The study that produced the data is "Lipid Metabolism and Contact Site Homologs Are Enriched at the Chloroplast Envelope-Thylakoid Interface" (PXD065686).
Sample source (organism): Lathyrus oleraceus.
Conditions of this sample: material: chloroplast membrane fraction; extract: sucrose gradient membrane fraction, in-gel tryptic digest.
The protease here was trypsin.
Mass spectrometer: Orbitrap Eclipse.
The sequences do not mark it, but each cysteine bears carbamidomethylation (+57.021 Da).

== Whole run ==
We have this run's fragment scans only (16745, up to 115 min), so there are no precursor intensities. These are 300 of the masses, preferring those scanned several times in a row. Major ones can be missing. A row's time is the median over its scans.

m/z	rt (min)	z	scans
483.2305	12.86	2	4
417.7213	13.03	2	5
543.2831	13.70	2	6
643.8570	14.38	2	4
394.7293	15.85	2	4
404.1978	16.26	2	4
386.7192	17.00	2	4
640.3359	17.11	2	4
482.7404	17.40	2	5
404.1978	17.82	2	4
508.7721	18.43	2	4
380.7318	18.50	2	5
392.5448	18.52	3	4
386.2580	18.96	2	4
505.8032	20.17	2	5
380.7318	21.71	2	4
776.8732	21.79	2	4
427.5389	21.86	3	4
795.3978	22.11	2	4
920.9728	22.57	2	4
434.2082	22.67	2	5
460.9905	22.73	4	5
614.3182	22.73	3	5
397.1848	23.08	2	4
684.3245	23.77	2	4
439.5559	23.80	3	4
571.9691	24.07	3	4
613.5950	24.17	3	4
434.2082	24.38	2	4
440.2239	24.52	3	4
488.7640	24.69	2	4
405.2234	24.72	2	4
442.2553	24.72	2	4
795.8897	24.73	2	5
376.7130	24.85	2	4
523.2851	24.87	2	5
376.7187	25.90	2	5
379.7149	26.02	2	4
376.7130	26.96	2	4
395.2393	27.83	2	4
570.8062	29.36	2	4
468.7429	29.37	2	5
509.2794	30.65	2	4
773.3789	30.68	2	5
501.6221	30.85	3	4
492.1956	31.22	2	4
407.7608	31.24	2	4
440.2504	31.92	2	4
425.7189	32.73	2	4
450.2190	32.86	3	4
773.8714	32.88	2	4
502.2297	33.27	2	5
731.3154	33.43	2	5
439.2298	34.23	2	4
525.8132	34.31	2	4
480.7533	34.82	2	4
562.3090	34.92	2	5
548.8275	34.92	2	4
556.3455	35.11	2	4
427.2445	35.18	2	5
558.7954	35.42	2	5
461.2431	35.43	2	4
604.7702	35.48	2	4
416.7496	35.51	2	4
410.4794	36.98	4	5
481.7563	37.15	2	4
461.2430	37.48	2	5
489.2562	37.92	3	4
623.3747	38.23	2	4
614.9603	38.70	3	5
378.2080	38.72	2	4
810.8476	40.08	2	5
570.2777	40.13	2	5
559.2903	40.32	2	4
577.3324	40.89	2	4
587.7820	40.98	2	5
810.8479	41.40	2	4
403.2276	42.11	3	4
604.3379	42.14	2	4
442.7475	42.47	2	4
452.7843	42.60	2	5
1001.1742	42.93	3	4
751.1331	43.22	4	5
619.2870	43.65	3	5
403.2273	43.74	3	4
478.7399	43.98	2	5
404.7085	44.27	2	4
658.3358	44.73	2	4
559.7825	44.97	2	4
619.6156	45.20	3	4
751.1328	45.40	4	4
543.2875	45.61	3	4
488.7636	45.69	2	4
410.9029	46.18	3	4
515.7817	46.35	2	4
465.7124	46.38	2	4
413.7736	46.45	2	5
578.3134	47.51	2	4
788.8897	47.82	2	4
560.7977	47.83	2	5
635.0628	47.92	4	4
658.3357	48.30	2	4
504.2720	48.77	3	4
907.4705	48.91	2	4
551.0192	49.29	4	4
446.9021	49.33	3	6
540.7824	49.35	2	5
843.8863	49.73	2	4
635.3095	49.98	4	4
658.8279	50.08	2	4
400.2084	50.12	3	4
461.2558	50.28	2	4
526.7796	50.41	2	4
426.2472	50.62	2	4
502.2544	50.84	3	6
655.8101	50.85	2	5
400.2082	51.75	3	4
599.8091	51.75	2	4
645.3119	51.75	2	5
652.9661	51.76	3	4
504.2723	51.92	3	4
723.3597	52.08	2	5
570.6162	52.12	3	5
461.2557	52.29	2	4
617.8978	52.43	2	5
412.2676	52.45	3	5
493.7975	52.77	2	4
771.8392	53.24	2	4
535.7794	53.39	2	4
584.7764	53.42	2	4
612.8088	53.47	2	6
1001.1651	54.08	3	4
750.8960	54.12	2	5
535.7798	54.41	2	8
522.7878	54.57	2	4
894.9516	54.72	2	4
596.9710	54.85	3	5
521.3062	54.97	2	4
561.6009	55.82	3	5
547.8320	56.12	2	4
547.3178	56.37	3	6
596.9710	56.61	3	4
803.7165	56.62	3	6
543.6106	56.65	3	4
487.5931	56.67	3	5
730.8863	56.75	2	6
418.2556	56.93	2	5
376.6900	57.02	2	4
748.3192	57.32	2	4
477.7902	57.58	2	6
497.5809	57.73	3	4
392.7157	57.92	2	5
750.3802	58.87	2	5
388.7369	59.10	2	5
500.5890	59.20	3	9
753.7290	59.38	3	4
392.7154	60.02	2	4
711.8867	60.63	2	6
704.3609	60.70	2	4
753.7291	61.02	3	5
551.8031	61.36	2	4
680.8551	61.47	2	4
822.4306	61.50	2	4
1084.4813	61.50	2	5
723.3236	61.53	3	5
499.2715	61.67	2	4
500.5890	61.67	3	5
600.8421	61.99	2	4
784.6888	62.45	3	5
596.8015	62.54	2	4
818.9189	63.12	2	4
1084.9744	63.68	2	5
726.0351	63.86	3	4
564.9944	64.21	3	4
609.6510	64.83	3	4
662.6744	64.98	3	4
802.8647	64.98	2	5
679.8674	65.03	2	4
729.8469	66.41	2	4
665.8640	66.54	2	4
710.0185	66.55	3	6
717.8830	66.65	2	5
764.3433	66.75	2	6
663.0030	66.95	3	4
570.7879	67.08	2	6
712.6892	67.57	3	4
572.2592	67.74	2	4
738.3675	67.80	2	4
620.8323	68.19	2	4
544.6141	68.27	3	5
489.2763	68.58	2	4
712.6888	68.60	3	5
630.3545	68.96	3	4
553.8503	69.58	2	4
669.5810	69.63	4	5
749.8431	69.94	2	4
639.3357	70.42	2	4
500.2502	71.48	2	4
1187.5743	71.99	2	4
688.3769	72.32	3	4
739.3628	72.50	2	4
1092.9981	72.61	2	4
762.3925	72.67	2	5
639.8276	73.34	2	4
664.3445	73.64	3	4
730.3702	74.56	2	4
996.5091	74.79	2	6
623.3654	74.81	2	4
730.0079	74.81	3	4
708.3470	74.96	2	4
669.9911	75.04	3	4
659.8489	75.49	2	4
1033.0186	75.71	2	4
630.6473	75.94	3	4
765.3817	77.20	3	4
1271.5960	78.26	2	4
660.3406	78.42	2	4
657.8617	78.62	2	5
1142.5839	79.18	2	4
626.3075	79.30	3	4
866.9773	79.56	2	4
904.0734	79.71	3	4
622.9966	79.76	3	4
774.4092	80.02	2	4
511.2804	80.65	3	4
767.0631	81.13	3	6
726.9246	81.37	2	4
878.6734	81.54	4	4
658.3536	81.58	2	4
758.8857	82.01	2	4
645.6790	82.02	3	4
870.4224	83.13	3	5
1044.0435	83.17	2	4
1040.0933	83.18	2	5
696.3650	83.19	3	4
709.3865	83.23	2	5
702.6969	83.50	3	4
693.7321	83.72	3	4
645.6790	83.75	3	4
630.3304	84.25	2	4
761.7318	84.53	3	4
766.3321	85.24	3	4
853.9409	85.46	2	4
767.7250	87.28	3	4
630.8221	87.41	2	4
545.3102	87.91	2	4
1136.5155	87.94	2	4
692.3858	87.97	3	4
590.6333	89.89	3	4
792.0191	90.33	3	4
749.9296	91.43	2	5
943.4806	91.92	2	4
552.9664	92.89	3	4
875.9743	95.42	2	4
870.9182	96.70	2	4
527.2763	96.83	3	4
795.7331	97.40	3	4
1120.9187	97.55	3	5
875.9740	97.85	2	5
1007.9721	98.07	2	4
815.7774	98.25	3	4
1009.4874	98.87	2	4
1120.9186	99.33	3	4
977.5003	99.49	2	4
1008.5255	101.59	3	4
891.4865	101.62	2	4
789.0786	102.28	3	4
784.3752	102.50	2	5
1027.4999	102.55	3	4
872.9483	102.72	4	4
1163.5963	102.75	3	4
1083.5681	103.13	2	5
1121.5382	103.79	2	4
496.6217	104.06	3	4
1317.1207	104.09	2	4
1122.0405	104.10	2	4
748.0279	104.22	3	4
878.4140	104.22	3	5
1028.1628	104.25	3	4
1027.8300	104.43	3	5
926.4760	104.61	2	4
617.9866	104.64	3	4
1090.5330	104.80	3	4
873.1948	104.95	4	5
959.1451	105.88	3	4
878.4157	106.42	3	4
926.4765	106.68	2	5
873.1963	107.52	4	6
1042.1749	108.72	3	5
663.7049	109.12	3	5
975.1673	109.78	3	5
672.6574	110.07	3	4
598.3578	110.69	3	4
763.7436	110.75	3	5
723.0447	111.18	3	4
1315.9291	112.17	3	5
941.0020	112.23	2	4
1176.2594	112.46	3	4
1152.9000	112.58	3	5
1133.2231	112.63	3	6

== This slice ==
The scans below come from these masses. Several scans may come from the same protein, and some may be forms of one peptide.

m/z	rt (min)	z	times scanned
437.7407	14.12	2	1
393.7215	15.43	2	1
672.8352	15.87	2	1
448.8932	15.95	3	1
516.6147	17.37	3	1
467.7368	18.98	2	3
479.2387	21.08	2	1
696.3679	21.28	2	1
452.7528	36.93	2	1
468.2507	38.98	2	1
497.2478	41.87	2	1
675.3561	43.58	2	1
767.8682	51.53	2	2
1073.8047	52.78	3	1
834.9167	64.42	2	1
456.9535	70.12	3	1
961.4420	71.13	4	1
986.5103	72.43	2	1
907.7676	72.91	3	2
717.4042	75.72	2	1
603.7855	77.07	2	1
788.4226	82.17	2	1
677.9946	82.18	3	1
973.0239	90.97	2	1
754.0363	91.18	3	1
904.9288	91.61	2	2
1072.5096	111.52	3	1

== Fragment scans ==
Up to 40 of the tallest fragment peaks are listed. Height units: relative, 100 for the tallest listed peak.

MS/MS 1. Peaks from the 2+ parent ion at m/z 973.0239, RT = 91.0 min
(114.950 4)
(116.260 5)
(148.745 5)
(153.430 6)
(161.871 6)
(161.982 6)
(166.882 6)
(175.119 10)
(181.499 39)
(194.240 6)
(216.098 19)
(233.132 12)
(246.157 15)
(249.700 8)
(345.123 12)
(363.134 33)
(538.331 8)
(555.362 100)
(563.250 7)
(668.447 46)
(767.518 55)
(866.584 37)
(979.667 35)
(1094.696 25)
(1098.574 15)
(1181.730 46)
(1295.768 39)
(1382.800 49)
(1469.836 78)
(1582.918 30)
Candidate: NTM(ox)LSSNSDLVVLPLVAR, probability 0.99
Peak identities:
y5: 555.362
y14: 1469.836
y7: 767.518
y13: 1382.800
y11: 1181.730
y6: 668.447
y12: 1295.768
y8: 866.584
y9: 979.667
b3: 363.134
y15: 1582.918
y10: 1094.696
b2: 216.098
y2: 246.157
b3-18: 345.123
y1: 175.119
y5-17: 538.331
b5: 563.250

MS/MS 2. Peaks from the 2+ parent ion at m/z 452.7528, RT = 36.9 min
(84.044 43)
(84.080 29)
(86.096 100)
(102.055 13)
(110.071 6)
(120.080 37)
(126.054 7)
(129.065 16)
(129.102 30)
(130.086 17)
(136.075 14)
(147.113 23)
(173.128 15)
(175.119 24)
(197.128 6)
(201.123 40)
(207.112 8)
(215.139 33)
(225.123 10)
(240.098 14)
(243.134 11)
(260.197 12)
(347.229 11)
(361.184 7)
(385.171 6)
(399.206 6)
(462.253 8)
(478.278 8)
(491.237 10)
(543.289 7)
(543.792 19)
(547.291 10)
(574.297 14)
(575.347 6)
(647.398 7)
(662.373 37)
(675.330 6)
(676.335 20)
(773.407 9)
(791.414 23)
Candidate: IESIDSLK, probability 0.99
Peak identities:
imm. L/I: 86.096
imm. E-18: 84.044
int(SI): 201.123
y6: 662.373
a2: 215.139
y1-18: 129.102
imm. K-17: 84.080
y1: 147.113
y7: 791.414
y1-17: 130.086
int(SI-28): 173.128
imm. E: 102.055
y2: 260.197
b2: 243.134
y3: 347.229
b2-18: 225.123
y7-18: 773.407
y4: 462.253

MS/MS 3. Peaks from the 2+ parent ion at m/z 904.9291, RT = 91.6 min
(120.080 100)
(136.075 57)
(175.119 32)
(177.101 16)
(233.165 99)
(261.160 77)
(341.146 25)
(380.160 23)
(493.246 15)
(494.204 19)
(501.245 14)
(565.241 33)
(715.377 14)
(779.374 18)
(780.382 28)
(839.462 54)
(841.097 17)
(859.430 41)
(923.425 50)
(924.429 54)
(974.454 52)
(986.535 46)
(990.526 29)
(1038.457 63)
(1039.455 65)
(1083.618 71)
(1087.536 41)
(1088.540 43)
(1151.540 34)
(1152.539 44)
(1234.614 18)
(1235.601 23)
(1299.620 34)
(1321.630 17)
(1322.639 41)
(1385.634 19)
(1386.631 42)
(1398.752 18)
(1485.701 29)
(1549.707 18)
Candidate: FLYSFLDGSTIAGM(ox)DR, probability 0.99
Peak identities:
imm. F: 120.080
a2: 233.165
b2: 261.160
y10 isotope: 1039.455
y10: 1038.457
imm. Y: 136.075
y9 isotope: 924.429
y10-64: 974.454
y9: 923.425
y11 isotope: 1152.539
y11-64 isotope: 1088.540
y11-64: 1087.536
y9-64: 859.430
y11: 1151.540
y5: 565.241
y1: 175.119
y13: 1385.634
y4: 494.204
y7: 779.374
y12-64: 1234.614
b4-18: 493.246
y5-64: 501.245
y7-64: 715.377

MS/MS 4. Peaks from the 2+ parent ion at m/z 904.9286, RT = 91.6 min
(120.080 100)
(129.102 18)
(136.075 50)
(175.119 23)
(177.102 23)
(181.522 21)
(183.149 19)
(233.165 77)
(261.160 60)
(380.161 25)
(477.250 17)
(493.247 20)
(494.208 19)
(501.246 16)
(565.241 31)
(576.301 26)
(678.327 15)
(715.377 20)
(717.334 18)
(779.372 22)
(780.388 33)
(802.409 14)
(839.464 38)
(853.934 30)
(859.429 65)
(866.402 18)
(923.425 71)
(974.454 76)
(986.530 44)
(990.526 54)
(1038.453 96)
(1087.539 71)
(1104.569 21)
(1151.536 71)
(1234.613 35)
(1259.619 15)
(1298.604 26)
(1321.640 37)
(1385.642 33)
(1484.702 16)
Same precursor as scan 3 and at about the same time. Shared peaks include that scan's y1, y4, y5, y7, y9, y10, y11 and y13.
Candidate: FLYSFLDGSTIAGM(ox)DR, probability 0.99
Peak identities:
imm. F: 120.080
y10: 1038.453
a2: 233.165
y10-64: 974.454
y9: 923.425
y11-64: 1087.539
y11: 1151.536
y9-64: 859.429
b2: 261.160
imm. Y: 136.075
y13-64: 1321.640
y12-64: 1234.613
y13: 1385.642
y5: 565.241
y12: 1298.604
y1: 175.119
y7: 779.372
y7-64: 715.377
b4-18: 493.247
y4: 494.208
y8: 866.402
y14-64: 1484.702
y5-64: 501.246
y6: 678.327
y8-64: 802.409

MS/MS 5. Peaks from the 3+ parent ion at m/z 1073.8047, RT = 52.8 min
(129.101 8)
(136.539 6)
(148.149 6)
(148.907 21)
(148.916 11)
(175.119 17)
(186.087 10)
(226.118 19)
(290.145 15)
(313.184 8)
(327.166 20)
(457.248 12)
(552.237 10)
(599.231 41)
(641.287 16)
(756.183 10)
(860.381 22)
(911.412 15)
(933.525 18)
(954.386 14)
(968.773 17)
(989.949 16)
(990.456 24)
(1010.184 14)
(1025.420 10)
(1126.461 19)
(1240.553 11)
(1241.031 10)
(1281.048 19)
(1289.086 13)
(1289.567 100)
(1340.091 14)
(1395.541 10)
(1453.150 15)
Candidate: ANEPQTPPSDSDPSKPN(deam)SEITATGEDFDDR isolated at M+1, probability 0.85; alternatively other, probability 0.15
Peak identities:
y24(2+): 1289.567
int(PPSDSD): 599.231
y18(2+): 990.456
int(PQT): 327.166
y24-17(2+): 1281.048
y10: 1126.461
int(PQ): 226.118
y1: 175.119
b6: 641.287
y2: 290.145
y25(2+): 1340.091
y8: 954.386
y4: 552.237
b2: 186.087
y23(2+): 1241.031
y9: 1025.420

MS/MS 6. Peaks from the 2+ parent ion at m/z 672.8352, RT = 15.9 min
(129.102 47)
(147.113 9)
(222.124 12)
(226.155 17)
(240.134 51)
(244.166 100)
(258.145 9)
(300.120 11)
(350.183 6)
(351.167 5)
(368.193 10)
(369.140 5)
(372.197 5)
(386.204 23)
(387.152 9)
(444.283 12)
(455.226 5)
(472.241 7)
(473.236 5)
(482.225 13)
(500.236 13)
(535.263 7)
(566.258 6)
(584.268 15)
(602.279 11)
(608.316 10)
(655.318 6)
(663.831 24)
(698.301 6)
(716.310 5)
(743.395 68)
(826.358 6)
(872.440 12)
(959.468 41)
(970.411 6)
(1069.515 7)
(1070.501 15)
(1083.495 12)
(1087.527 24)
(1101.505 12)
Candidate: EKQSEPSDSIPK, probability 0.99
Peak identities:
y2: 244.166
y7: 743.395
b2-18: 240.134
y1-18: 129.102
y9: 959.468
precursor-18(2+): 663.831
y10: 1087.527
b3: 386.204
y2-18: 226.155
b5-18: 584.268
y10-17: 1070.501
int(PSDSI): 500.236
y4: 444.283
b10: 1101.505
b10-18: 1083.495
y8: 872.440
int(PSD): 300.120
b5: 602.279
b3-18: 368.193
y11(2+): 608.316
y1: 147.113
b2: 258.145
int(PSDS): 387.152
y10-18(2+): 535.263
y10-18: 1069.515
b9-18: 970.411
b4: 473.236
y7(2+): 372.197
b4-18: 455.226

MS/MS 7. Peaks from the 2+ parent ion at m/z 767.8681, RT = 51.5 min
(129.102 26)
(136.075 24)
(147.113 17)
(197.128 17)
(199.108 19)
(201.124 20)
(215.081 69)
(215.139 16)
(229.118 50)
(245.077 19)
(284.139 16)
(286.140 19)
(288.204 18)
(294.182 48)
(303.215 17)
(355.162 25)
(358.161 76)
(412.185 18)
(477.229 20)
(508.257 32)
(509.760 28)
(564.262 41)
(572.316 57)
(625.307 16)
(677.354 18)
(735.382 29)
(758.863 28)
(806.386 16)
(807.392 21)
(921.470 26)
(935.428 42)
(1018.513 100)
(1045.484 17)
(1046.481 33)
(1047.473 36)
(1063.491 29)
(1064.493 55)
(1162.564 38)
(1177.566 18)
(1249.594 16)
Candidate: LDEIQEEISNSEK isolated at M+1, probability 0.99
Peak identities:
b3: 358.161
y9 isotope: 1064.493
b2: 229.118
y8: 935.428
y5: 564.262
y9-18 isotope: 1046.481
y9: 1063.491
y1-18: 129.102
y7 isotope: 807.392
a2: 201.124
y4: 477.229
y9-18: 1045.484
y1: 147.113
y7: 806.386

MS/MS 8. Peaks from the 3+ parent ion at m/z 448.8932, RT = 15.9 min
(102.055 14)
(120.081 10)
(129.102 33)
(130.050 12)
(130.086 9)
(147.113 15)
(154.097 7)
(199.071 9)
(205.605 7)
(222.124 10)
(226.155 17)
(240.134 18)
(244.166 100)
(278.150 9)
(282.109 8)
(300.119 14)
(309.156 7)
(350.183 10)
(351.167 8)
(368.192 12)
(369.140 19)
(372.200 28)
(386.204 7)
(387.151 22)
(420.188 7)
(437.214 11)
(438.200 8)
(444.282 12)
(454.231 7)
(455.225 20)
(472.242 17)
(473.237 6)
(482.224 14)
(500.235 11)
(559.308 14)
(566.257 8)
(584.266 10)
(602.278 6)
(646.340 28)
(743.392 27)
The same neutral mass as scan 6, in a different charge state and at about the same time. Recurring here: scan 6's b3, b4, b5, y1, y2, y4, y7 and y7(2+).
Candidate: EKQSEPSDSIPK, probability 0.99
Peak identities:
y2: 244.166
y1-18: 129.102
y7(2+): 372.200
y6: 646.340
y7: 743.392
int(PSDS): 387.151
b4-18: 455.225
b2-18: 240.134
y2-18: 226.155
y1: 147.113
int(PSD): 300.119
y5: 559.308
a1: 102.055
y4: 444.282
b3-18: 368.192
int(PSDSI): 500.235
b5-18: 584.266
y1-17: 130.086
int(PSD-18): 282.109
b3: 386.204
b5: 602.278
b4: 473.237

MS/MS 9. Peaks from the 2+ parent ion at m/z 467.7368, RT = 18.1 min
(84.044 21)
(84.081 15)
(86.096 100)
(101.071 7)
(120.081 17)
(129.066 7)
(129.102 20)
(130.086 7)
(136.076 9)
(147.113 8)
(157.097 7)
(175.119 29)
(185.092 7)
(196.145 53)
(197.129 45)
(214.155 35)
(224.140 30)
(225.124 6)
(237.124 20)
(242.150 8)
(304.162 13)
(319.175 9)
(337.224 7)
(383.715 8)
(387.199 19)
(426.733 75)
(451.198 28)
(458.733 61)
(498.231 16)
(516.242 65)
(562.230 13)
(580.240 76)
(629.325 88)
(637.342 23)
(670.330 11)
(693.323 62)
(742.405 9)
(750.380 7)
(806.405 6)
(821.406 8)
Candidate: QLIEM(ox)ER, probability 0.99
Peak identities:
imm. L/I: 86.096
y5-64: 629.325
y4: 580.240
y4-64: 516.242
y5: 693.323
precursor-18(2+): 458.733
a2: 214.155
b2-18: 224.140
y1: 175.119
y3: 451.198
imm. E-18: 84.044
y3-64: 387.199
y4-18: 562.230
y2: 304.162
y6-64: 742.405
b2: 242.150
b3-18: 337.224
a1: 101.071
b2-17: 225.124
y6: 806.405

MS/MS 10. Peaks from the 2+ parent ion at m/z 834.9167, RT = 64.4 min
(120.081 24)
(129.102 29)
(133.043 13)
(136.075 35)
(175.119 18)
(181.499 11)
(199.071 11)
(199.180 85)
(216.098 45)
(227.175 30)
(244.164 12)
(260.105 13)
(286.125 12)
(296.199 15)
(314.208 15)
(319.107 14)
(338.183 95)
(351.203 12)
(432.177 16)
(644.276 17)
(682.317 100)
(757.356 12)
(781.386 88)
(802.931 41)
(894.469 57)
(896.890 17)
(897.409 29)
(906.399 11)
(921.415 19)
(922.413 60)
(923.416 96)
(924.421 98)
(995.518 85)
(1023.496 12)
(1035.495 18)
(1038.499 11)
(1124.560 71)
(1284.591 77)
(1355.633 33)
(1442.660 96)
Candidate: LISACETLVTQDYR, probability 0.99
Peak identities:
y5: 682.317
y12: 1442.660
y2: 338.183
y6: 781.386
y8: 995.518
a2: 199.180
y10: 1284.591
y9: 1124.560
y7: 894.469
imm. Y: 136.075
y11: 1355.633
b2: 227.175
y1: 175.119
b3-18: 296.199
b3: 314.208
int(SAC): 319.107
imm. C(cam): 133.043
b7-18: 757.356

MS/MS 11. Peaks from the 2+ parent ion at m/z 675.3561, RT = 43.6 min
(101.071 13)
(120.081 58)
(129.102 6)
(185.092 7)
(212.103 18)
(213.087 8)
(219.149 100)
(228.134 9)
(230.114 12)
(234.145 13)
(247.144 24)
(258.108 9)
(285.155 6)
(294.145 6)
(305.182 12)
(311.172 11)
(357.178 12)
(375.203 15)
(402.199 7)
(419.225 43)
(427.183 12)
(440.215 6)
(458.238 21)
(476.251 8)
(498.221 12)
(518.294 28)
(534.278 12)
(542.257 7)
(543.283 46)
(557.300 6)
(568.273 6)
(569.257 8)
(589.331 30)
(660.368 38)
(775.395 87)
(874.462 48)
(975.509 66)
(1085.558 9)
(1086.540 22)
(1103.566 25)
Candidate: FVQTVDAAVNASK, probability 0.99
Peak identities:
a2: 219.149
y8: 775.395
y10: 975.509
imm. F: 120.081
y9: 874.462
y11-18(2+): 543.283
y4: 419.225
y7: 660.368
y6: 589.331
y5: 518.294
y11: 1103.566
b2: 247.144
y11-17: 1086.540
b4-18: 458.238
int(QT-18): 212.103
b3: 375.203
imm. Q: 101.071
y2: 234.145
y3: 305.182
int(VDAA): 357.178
int(QT): 230.114
y11-18: 1085.558
int(DAA): 258.108
int(VQ): 228.134
b4: 476.251
y4-17: 402.199
y1-18: 129.102
int(AVN): 285.155

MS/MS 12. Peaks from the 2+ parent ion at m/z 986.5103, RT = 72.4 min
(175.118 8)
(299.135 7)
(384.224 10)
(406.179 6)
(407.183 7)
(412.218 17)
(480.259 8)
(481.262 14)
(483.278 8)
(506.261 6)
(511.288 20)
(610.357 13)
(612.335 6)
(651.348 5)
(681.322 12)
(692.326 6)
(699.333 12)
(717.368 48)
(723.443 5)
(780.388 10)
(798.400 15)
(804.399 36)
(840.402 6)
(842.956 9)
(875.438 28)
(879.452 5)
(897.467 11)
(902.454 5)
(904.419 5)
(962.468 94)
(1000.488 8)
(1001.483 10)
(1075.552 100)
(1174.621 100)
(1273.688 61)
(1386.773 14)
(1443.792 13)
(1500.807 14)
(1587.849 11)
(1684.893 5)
Candidate: ADTPSGGLVVISASPGGPAYR, probability 0.99
Peak identities:
y11: 1075.552
y12: 1174.621
y10: 962.468
y13: 1273.688
y7: 717.368
y8: 804.399
y9: 875.438
int(PSGGLV): 511.288
int(PSGGL): 412.218
b9: 798.400
y16: 1500.807
y14: 1386.773
y15: 1443.792
b8-18: 681.322
b8: 699.333
y17: 1587.849
b10: 897.467
b9-18: 780.388
y18(2+): 842.956
y1: 175.118
int(PSGG): 299.135
y18: 1684.893
b10-18: 879.452

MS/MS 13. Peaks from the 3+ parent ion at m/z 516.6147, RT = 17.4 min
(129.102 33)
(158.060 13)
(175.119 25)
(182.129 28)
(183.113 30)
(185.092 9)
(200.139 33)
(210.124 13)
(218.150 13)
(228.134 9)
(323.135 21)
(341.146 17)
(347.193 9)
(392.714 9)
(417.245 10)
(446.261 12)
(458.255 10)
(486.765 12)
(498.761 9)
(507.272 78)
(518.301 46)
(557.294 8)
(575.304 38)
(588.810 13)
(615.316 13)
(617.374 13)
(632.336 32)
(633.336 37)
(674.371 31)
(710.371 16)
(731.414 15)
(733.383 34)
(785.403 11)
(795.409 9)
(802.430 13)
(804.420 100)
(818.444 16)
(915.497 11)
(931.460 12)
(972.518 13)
Candidate: KSGVGFGPSNVNTKR, probability 0.99
Peak identities:
y4: 518.301
b7: 633.336
y1: 175.119
y14(2+): 710.371
y7: 818.444
y6: 731.414
y11(2+): 588.810
y5: 617.374
y9: 972.518
y9(2+): 486.765
b10: 931.460
y8: 915.497
y8(2+): 458.255
Probable co-eluting peptide: ETQVEVEAK (2+, m/z 516.76): y2 218.150, y3 347.193, y4 446.261, y5 575.304, y6 674.371, y7 802.430

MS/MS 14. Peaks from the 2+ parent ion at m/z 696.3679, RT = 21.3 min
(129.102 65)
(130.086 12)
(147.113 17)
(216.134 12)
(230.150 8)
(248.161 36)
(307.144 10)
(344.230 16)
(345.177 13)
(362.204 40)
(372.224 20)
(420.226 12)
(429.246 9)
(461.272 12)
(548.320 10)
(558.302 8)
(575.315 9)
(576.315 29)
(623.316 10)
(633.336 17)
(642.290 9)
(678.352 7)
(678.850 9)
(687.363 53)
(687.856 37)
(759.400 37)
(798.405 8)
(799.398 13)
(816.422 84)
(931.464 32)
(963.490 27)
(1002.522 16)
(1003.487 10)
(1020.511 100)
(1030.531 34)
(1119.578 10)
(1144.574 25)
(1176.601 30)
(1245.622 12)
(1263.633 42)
Against scan 13, this peptide measures about 156.10 Da lighter. Shared peaks include scan 13's b7 and b10. Moved by the same mass: scan 13's y4 to 362.204 (y3 here), y5 to 461.272 (y4 here), y6 to 575.315 (y5 here), y8 to 759.400 (y7 here), y9 to 816.422 (y8 here).
Candidate: KSGVGFGPSNVNTK, probability 0.99
Peak identities:
y10: 1020.511
y8: 816.422
y1-18: 129.102
precursor-18(2+): 687.363
y13: 1263.633
y3: 362.204
precursor-17(2+): 687.856
y7: 759.400
y2: 248.161
b11: 1030.531
b10: 931.464
y12: 1176.601
b6: 576.315
y9: 963.490
b12: 1144.574
b4: 372.224
b7: 633.336
y1: 147.113
a4: 344.230
y3-17: 345.177
y4: 461.272
b2: 216.134
b13: 1245.622
y1-17: 130.086
a6: 548.320
y11: 1119.578
b13(2+): 623.316
y10-17: 1003.487
y5: 575.315
b5: 429.246
y2-18: 230.150
y8-18: 798.405
b6-18: 558.302

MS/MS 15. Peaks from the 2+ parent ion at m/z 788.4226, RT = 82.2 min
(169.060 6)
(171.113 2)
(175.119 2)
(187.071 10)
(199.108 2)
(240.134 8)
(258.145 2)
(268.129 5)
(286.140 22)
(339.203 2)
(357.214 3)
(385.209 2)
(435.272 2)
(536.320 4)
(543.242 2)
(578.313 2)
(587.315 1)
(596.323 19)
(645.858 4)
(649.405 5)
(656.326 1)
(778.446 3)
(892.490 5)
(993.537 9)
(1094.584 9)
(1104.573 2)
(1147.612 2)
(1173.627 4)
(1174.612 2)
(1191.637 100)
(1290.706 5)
Candidate: EGVVPTTNEITFLR, probability 0.99
Peak identities:
y10: 1191.637
b3: 286.140
y10(2+): 596.323
b2: 187.071
y8: 993.537
y9: 1094.584
b2-18: 169.060
y7: 892.490
b3-18: 268.129
y11: 1290.706
y5: 649.405
y10-18: 1173.627
y4: 536.320
y11(2+): 645.858
a4: 357.214
y6: 778.446
a3: 258.145
y1: 175.119
b4: 385.209
int(PTTNE): 543.242
int(PT-28): 171.113
y10-17: 1174.612
int(PT): 199.108
y3: 435.272
int(PTTNEI): 656.326
y10-18(2+): 587.315

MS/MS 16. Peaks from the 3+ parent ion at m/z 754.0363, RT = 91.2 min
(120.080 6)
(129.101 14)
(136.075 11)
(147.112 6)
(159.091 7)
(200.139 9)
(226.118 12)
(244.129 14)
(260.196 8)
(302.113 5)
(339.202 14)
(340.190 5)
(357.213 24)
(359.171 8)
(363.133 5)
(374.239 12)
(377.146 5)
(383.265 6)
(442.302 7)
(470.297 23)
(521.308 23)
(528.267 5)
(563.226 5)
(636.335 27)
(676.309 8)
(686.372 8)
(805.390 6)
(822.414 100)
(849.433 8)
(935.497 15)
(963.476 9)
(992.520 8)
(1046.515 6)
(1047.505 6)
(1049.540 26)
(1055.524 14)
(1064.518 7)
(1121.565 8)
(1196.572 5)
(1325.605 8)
Candidate: DKLISEYNTM(ox)NIWDFNLK, probability 0.99
Peak identities:
y6: 822.414
y5: 636.335
y8: 1049.540
b3: 357.213
y4: 521.308
b4: 470.297
y7: 935.497
b2: 244.129
b3-18: 339.202
y1-18: 129.101
y3: 374.239
b2-18: 226.118
imm. Y: 136.075
b8: 963.476
y2: 260.196
b7: 849.433
b6: 686.372
b11: 1325.605
b9: 1064.518
imm. W: 159.091
a4: 442.302
b9-18: 1046.515
y6-17: 805.390
b9-17: 1047.505
y1: 147.112
imm. F: 120.080
int(WDFN): 563.226
int(NTM(ox)): 363.133
int(DFN): 377.146
y9: 1196.572
int(WD): 302.113
b3-17: 340.190

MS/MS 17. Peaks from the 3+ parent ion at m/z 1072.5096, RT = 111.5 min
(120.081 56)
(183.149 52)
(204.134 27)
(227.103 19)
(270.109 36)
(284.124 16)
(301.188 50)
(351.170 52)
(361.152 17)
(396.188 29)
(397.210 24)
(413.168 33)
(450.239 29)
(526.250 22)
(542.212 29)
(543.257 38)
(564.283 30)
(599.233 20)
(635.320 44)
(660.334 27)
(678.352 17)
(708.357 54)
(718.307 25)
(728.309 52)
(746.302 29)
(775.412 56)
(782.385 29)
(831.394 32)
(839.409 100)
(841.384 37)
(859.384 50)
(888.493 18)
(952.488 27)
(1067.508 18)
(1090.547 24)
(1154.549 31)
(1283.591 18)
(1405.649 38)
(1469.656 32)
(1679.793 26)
Candidate: SGSFVSLPEGEEGFLPIGEESDIGFANVM(ox)GK, probability 0.99
Peak identities:
y8: 839.409
y8-64: 775.412
imm. F: 120.081
y3: 351.170
y6: 635.320
y14-64: 1405.649
int(PEGE): 413.168
y14: 1469.656
y16-18(2+): 831.394
y11: 1154.549
y5: 564.283
int(PEGEE): 542.212
y4: 450.239
y7: 782.385
y2: 204.134
y9: 952.488
b7-18: 660.334
y16: 1679.793
y11-64: 1090.547
int(LPEG): 397.210
int(PIGEE): 526.250
int(PEGEEG): 599.233
int(PE): 227.103
y12: 1283.591
y9-64: 888.493
y10: 1067.508
b4-18: 361.152
b7: 678.352
int(PEG): 284.124

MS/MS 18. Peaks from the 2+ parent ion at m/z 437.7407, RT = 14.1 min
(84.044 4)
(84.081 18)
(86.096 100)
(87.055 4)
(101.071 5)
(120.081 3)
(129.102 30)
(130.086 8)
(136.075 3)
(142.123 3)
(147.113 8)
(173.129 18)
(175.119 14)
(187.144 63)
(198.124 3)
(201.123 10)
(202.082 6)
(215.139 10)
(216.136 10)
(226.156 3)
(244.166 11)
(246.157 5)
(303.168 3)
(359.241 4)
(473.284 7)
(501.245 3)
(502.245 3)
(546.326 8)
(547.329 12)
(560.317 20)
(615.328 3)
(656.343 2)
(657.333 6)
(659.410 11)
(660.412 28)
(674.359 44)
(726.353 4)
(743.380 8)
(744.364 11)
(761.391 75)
Candidate: ISNSNLAR, probability 0.99
Peak identities:
imm. L/I: 86.096
y7: 761.391
y6: 674.359
y5: 560.317
a2: 173.129
y1: 175.119
y7-17: 744.364
b2: 201.123
y7-18: 743.380
y4: 473.284
int(SN): 202.082
y6-17: 657.333
y2: 246.157
y3: 359.241
imm. N: 87.055
y6-18: 656.343

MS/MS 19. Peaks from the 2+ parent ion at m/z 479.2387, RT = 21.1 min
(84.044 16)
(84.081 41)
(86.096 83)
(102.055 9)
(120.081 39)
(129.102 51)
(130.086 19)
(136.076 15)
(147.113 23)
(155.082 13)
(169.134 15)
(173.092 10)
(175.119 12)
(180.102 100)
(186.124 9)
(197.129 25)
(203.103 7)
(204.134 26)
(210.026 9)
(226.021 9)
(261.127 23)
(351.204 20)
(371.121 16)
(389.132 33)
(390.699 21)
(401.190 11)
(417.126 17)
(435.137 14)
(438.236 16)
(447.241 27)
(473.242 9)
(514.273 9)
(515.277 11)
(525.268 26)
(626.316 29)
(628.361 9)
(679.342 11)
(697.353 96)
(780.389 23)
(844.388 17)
Candidate: LM(ox)ATSSFGK, probability 0.99
Peak identities:
y7: 697.353
imm. L/I: 86.096
y1-18: 129.102
imm. K-17: 84.081
imm. F: 120.081
y6: 626.316
precursor-64(2+): 447.241
y2: 204.134
y5: 525.268
b2-64: 197.129
y1: 147.113
y8-64: 780.389
b2: 261.127
y3: 351.204
y1-17: 130.086
y8: 844.388
y4: 438.236
int(AT-18): 155.082
y7-18: 679.342
int(AT): 173.092
y2-18: 186.124

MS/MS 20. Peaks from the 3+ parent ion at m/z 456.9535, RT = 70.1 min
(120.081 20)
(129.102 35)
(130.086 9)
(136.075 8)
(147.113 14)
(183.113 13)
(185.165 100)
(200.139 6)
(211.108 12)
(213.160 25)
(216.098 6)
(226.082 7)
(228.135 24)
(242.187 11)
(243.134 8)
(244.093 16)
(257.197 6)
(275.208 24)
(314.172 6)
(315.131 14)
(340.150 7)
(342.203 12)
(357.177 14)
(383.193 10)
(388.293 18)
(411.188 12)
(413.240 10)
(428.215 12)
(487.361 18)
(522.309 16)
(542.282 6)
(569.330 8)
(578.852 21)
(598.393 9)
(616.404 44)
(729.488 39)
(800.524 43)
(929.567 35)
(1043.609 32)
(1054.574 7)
Candidate: LVLNEAIEVIKK, probability 0.99
Peak identities:
a2: 185.165
y5: 616.404
y7: 800.524
y6: 729.488
y1-18: 129.102
y8: 929.567
y9: 1043.609
b2: 213.160
int(LN): 228.135
y2: 275.208
y10(2+): 578.852
y4: 487.361
y3: 388.293
int(NE): 244.093
y9(2+): 522.309
int(LNE): 357.177
y1: 147.113
int(NEA): 315.131
int(LNEA): 428.215
int(IEV): 342.203
int(IK): 242.187
int(AIEV): 413.240
y1-17: 130.086
y5-18: 598.393
b5: 569.330
int(IE): 243.134
int(NE-18): 226.082
int(NE-28): 216.098
int(LN-28): 200.139
int(EAI): 314.172
y2-18: 257.197

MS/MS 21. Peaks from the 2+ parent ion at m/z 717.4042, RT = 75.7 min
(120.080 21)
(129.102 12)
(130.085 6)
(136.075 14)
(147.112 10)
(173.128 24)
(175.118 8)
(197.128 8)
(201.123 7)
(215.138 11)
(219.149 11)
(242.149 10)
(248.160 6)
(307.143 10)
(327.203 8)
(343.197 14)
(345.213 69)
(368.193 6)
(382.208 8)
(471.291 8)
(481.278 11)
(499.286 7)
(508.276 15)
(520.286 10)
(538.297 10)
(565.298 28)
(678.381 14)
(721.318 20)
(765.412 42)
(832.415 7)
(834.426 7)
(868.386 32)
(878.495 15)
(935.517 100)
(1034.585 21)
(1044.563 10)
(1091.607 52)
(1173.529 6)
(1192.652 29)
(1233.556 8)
Candidate: GALTGVGISIGYPTK, probability 0.99
Peak identities:
y9: 935.517
y3: 345.213
y11: 1091.607
y7: 765.412
y12: 1192.652
y5: 565.298
int(IS-28): 173.128
y10: 1034.585
y4: 508.276
y8: 878.495
b4: 343.197
imm. Y: 136.075
y6: 678.381
y1-18: 129.102
int(LT): 215.138
b6-18: 481.278
b3: 242.149
b7-18: 538.297
y1: 147.112
y3-18: 327.203
int(LT-18): 197.128
a6: 471.291
b5-18: 382.208
int(IS): 201.123
b6: 499.286
y1-17: 130.085
y2: 248.160

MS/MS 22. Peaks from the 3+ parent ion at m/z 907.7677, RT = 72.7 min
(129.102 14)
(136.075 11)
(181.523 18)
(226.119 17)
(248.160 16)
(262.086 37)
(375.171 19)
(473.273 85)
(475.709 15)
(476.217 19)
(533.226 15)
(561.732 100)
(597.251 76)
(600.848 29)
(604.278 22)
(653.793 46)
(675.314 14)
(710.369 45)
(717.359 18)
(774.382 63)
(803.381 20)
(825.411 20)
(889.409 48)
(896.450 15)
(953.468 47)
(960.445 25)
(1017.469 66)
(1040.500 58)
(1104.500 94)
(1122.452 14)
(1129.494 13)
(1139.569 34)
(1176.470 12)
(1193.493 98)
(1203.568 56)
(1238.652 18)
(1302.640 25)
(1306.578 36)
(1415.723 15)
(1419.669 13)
Candidate: unidentified

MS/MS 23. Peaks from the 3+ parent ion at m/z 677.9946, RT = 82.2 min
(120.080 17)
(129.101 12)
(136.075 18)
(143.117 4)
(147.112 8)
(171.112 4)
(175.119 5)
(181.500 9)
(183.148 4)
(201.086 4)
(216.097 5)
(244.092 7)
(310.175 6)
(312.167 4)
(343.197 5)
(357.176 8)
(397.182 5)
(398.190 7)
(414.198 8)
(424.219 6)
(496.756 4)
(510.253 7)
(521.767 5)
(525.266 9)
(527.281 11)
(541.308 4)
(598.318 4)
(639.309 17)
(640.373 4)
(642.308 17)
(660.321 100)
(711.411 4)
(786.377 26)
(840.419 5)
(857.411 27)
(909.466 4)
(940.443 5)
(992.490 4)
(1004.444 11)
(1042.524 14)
Candidate: IGINEIAESTM(ox)AFNTNYK, probability 0.99
Peak identities:
y7: 857.411
y6: 786.377
imm. Y: 136.075
y5: 639.309
imm. F: 120.080
y1-18: 129.101
y8: 1004.444
b5: 527.281
y4: 525.266
int(GINE): 414.198
y1: 147.112
int(INE): 357.176
int(NE): 244.092
b5-17: 510.253
y2: 310.175
y3: 424.219
int(NT): 216.097
b7: 711.411
b9-18: 909.466
b2: 171.112
a2: 143.117
int(AE): 201.086
b6: 640.373

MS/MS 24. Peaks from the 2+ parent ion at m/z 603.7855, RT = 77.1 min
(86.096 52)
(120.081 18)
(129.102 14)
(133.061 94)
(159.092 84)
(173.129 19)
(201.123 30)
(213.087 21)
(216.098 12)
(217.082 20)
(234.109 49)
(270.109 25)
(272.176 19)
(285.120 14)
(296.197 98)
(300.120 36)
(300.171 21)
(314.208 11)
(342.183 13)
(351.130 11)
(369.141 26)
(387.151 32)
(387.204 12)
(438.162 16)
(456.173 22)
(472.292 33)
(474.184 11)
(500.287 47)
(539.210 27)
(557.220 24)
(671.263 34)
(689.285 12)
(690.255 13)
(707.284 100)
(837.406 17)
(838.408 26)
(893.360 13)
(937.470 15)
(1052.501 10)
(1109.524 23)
Candidate: ISIWPDSSSTN, probability 0.99
Peak identities:
y7: 707.284
b3-18: 296.197
y1: 133.061
imm. W: 159.092
imm. L/I: 86.096
y2: 234.109
b4: 500.287
int(PDS): 300.120
a4: 472.292
int(PDSS): 387.151
b2: 201.123
int(IW): 300.171
int(PD): 213.087
y2-17: 217.082
a2: 173.129
int(IW-28): 272.176
y8: 893.360
y7-17: 690.255
y2-18: 216.098
int(SIW): 387.204
int(PDSSS): 474.184
b3: 314.208

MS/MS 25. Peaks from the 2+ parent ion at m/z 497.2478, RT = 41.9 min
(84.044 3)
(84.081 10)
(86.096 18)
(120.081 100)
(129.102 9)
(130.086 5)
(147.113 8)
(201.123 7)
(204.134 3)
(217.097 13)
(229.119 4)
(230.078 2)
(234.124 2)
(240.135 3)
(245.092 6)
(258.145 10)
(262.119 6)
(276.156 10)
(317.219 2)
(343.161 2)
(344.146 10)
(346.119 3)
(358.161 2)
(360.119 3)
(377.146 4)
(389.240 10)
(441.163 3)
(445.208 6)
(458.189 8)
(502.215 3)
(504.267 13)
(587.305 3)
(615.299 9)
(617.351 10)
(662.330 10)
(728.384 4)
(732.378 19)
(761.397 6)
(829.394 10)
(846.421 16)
Candidate: FNDLDIEK, probability 0.99
Peak identities:
imm. F: 120.081
y6: 732.378
imm. L/I: 86.096
y7: 846.421
y4: 504.267
y2: 276.156
y2-18: 258.145
y5: 617.351
y7-17: 829.394
y3: 389.240
imm. K-17: 84.081
int(DLD): 344.146
y1-18: 129.102
y1: 147.113
int(NDLD): 458.189
int(DL-28): 201.123
b2-17: 245.092
b2: 262.119
y1-17: 130.086
b3: 377.146
int(DL): 229.119
b3-17: 360.119
imm. E-18: 84.044
int(DIE): 358.161
int(ND): 230.078
int(NDL): 343.161
a2: 234.124

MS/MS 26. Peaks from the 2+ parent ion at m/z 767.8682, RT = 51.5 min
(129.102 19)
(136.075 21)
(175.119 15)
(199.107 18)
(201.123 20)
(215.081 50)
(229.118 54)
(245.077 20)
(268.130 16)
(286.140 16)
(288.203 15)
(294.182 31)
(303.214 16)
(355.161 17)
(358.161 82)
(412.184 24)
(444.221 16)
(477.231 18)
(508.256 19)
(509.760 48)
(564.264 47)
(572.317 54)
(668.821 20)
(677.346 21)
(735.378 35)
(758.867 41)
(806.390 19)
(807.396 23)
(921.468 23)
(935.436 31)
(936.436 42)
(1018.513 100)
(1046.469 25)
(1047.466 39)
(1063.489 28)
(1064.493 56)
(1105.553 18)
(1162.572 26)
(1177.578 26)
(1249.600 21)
Candidate: LDEIQEEISNSEK isolated at M+1, probability 0.99
Peak identities:
b3: 358.161
y9 isotope: 1064.493
b2: 229.118
y5: 564.264
y8 isotope: 936.436
y9-17 isotope: 1047.466
y8: 935.436
y9: 1063.489
y9-17: 1046.469
y7 isotope: 807.396
y6: 677.346
a2: 201.123
y7: 806.390
y1-18: 129.102
y4: 477.231

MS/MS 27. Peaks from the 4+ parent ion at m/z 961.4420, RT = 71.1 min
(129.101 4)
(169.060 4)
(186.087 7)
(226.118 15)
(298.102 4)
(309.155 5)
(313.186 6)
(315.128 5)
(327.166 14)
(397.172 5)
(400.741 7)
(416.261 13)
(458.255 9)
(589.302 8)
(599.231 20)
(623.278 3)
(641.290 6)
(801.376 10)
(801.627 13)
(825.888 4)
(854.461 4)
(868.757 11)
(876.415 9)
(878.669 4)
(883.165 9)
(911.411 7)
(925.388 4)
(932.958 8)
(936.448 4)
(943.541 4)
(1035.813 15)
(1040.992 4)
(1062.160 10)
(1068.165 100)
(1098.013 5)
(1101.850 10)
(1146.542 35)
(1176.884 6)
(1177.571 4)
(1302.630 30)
Candidate: ANEPQTPPSDSDPSKPNSEITATGEDFDDRIDQLR, probability 0.90
Peak identities:
y29(3+): 1068.165
y20(2+): 1146.542
y23(2+): 1302.630
int(PPSDSD): 599.231
y28(3+): 1035.813
int(PQ): 226.118
int(PQT): 327.166
y3: 416.261
y23(3+): 868.757
y30(3+): 1101.850
y7(2+): 458.255
y15(2+): 876.415
y9(2+): 589.302
y16(2+): 932.958
y6(2+): 400.741
b2: 186.087
y32(3+): 1176.884
int(PSK): 313.186
b6: 641.290
b3: 315.128
int(PPSD): 397.172
y19(2+): 1098.013
int(PQT-18): 309.155
y14(2+): 825.888
b2-17: 169.060
b3-17: 298.102
y18(2+): 1040.992
b6-18: 623.278

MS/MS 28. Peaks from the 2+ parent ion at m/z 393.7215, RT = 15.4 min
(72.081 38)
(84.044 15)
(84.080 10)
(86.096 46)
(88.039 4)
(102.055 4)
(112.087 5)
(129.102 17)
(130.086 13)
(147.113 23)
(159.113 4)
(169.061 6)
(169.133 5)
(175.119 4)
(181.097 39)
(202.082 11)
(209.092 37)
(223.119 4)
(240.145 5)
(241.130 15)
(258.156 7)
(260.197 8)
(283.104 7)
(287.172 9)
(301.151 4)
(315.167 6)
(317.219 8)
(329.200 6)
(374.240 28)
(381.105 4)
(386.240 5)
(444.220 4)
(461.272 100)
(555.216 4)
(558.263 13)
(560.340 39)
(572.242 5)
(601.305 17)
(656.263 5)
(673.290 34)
Candidate: EPVSGGLK, probability 0.99
Peak identities:
y5: 461.272
imm. L/I: 86.096
y6: 560.340
imm. V: 72.081
b2-18: 209.092
y4: 374.240
y1: 147.113
y1-18: 129.102
imm. E-18: 84.044
y1-17: 130.086
int(SGG): 202.082
imm. K-17: 84.080
y3: 317.219
y2: 260.197
int(SGGL): 315.167
y7(2+): 329.200
a1: 102.055
int(VSGG): 301.151

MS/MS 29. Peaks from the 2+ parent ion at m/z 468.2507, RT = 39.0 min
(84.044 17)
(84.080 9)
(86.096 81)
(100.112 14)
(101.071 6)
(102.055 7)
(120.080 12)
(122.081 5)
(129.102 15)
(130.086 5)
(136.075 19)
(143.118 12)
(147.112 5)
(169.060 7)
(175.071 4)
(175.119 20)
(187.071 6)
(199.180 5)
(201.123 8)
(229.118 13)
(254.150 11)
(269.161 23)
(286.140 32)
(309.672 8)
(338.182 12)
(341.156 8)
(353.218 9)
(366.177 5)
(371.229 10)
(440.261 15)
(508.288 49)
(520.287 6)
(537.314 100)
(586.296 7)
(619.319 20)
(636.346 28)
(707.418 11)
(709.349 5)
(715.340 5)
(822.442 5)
Candidate: EGIQGLYR, probability 0.99
Peak identities:
imm. L/I: 86.096
y4: 508.288
y5: 636.346
y5-17: 619.319
y1: 175.119
imm. Y: 136.075
imm. E-18: 84.044
y2: 338.182
a1: 102.055
b2-18: 169.060
imm. Q: 101.071
b2: 187.071

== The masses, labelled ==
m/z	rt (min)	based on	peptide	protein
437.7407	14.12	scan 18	ISNSNLAR	DUF7887 domain-containing protein (A0A9D4X6R6)
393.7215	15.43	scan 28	EPVSGGLK	Uncharacterized protein (A0A9D5AB61)
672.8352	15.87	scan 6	EKQSEPSDSIPK	Protein LOW PSII ACCUMULATION 2, chloroplastic (A0A9D4ZYK2)
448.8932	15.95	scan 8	EKQSEPSDSIPK	Protein LOW PSII ACCUMULATION 2, chloroplastic (A0A9D4ZYK2)
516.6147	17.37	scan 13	KSGVGFGPSNVNTKR	Protein LOW PSII ACCUMULATION 2, chloroplastic (A0A9D4ZYK2)
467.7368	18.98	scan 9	QLIEM(ox)ER	G domain-containing protein (A0A9D5A791)
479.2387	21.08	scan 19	LM(ox)ATSSFGK	G domain-containing protein (A0A9D5A791)
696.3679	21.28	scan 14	KSGVGFGPSNVNTK	Protein LOW PSII ACCUMULATION 2, chloroplastic (A0A9D4ZYK2)
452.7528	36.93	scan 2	IESIDSLK	Pyruvate kinase (A0A9D4W9V3)
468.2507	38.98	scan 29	EGIQGLYR	Adenine nucleotide transporter bt1 (A0A9D4WKY1)
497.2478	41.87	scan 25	FNDLDIEK	G domain-containing protein (A0A9D5A791)
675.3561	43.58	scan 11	FVQTVDAAVNASK	G domain-containing protein (A0A9D5A791)
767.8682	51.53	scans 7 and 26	LDEIQEEISNSEK isolated at M+1	G domain-containing protein (A0A9D5A791)
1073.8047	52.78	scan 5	ANEPQTPPSDSDPSKPN(deam)SEITATGEDFDDR isolated at M+1	Uncharacterized protein (A0A9D5AB61)
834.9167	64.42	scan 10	LISACETLVTQDYR	G domain-containing protein (A0A9D5A791)
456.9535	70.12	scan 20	LVLNEAIEVIKK	G domain-containing protein (A0A9D5A791)
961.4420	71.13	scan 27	ANEPQTPPSDSDPSKPNSEITATGEDFDDRIDQLR	Uncharacterized protein (A0A9D5AB61)
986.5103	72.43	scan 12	ADTPSGGLVVISASPGGPAYR	C-terminal processing peptidase (A0A9D4WAY5)
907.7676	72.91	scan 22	not assigned	-
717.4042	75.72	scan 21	GALTGVGISIGYPTK	C-terminal processing peptidase (A0A9D4WAY5)
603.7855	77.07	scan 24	ISIWPDSSSTN	Uncharacterized protein (A0A9D5AB61)
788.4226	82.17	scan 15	EGVVPTTNEITFLR	G domain-containing protein (A0A9D5A791)
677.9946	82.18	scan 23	IGINEIAESTM(ox)AFNTNYK	mitochondrial processing peptidase (A0A9D4Y4M4)
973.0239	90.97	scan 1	NTM(ox)LSSNSDLVVLPLVAR	G domain-containing protein (A0A9D5A791)
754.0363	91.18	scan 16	DKLISEYNTM(ox)NIWDFNLK	Photosynthetic NDH subunit of subcomplex B 5 (A0A9D4WB20)
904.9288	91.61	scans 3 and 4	FLYSFLDGSTIAGM(ox)DR	G domain-containing protein (A0A9D5A791)
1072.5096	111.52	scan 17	SGSFVSLPEGEEGFLPIGEESDIGFANVM(ox)GK	EFTS

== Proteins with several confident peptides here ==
- Scans 1, 3, 4, 7, 9, 10, 11, 15, 19, 20, 25 and 26: 10 peptides of G domain-containing protein (KIW84_061688, A0A9D5A791). These scans cover residues 191-221, 346-364, 413-434, 565-573, 596-611, 626-639 and 913-925 of its 940 residues.
- Scans 5, 24, 27 and 28: 4 peptides of Uncharacterized protein (KIW84_066423, A0A9D5AB61). These scans cover residues 33-67, 108-115 and 181-191 of its 191 residues.
- Scans 6, 8, 13 and 14: 3 peptides of Protein LOW PSII ACCUMULATION 2, chloroplastic (KIW84_074774, A0A9D4ZYK2). These scans cover residues 29-55 of its 170 residues.
- Scans 12 and 21: 2 peptides of C-terminal processing peptidase (KIW84_063777, A0A9D4WAY5). These scans cover residues 192-227 of its 500 residues.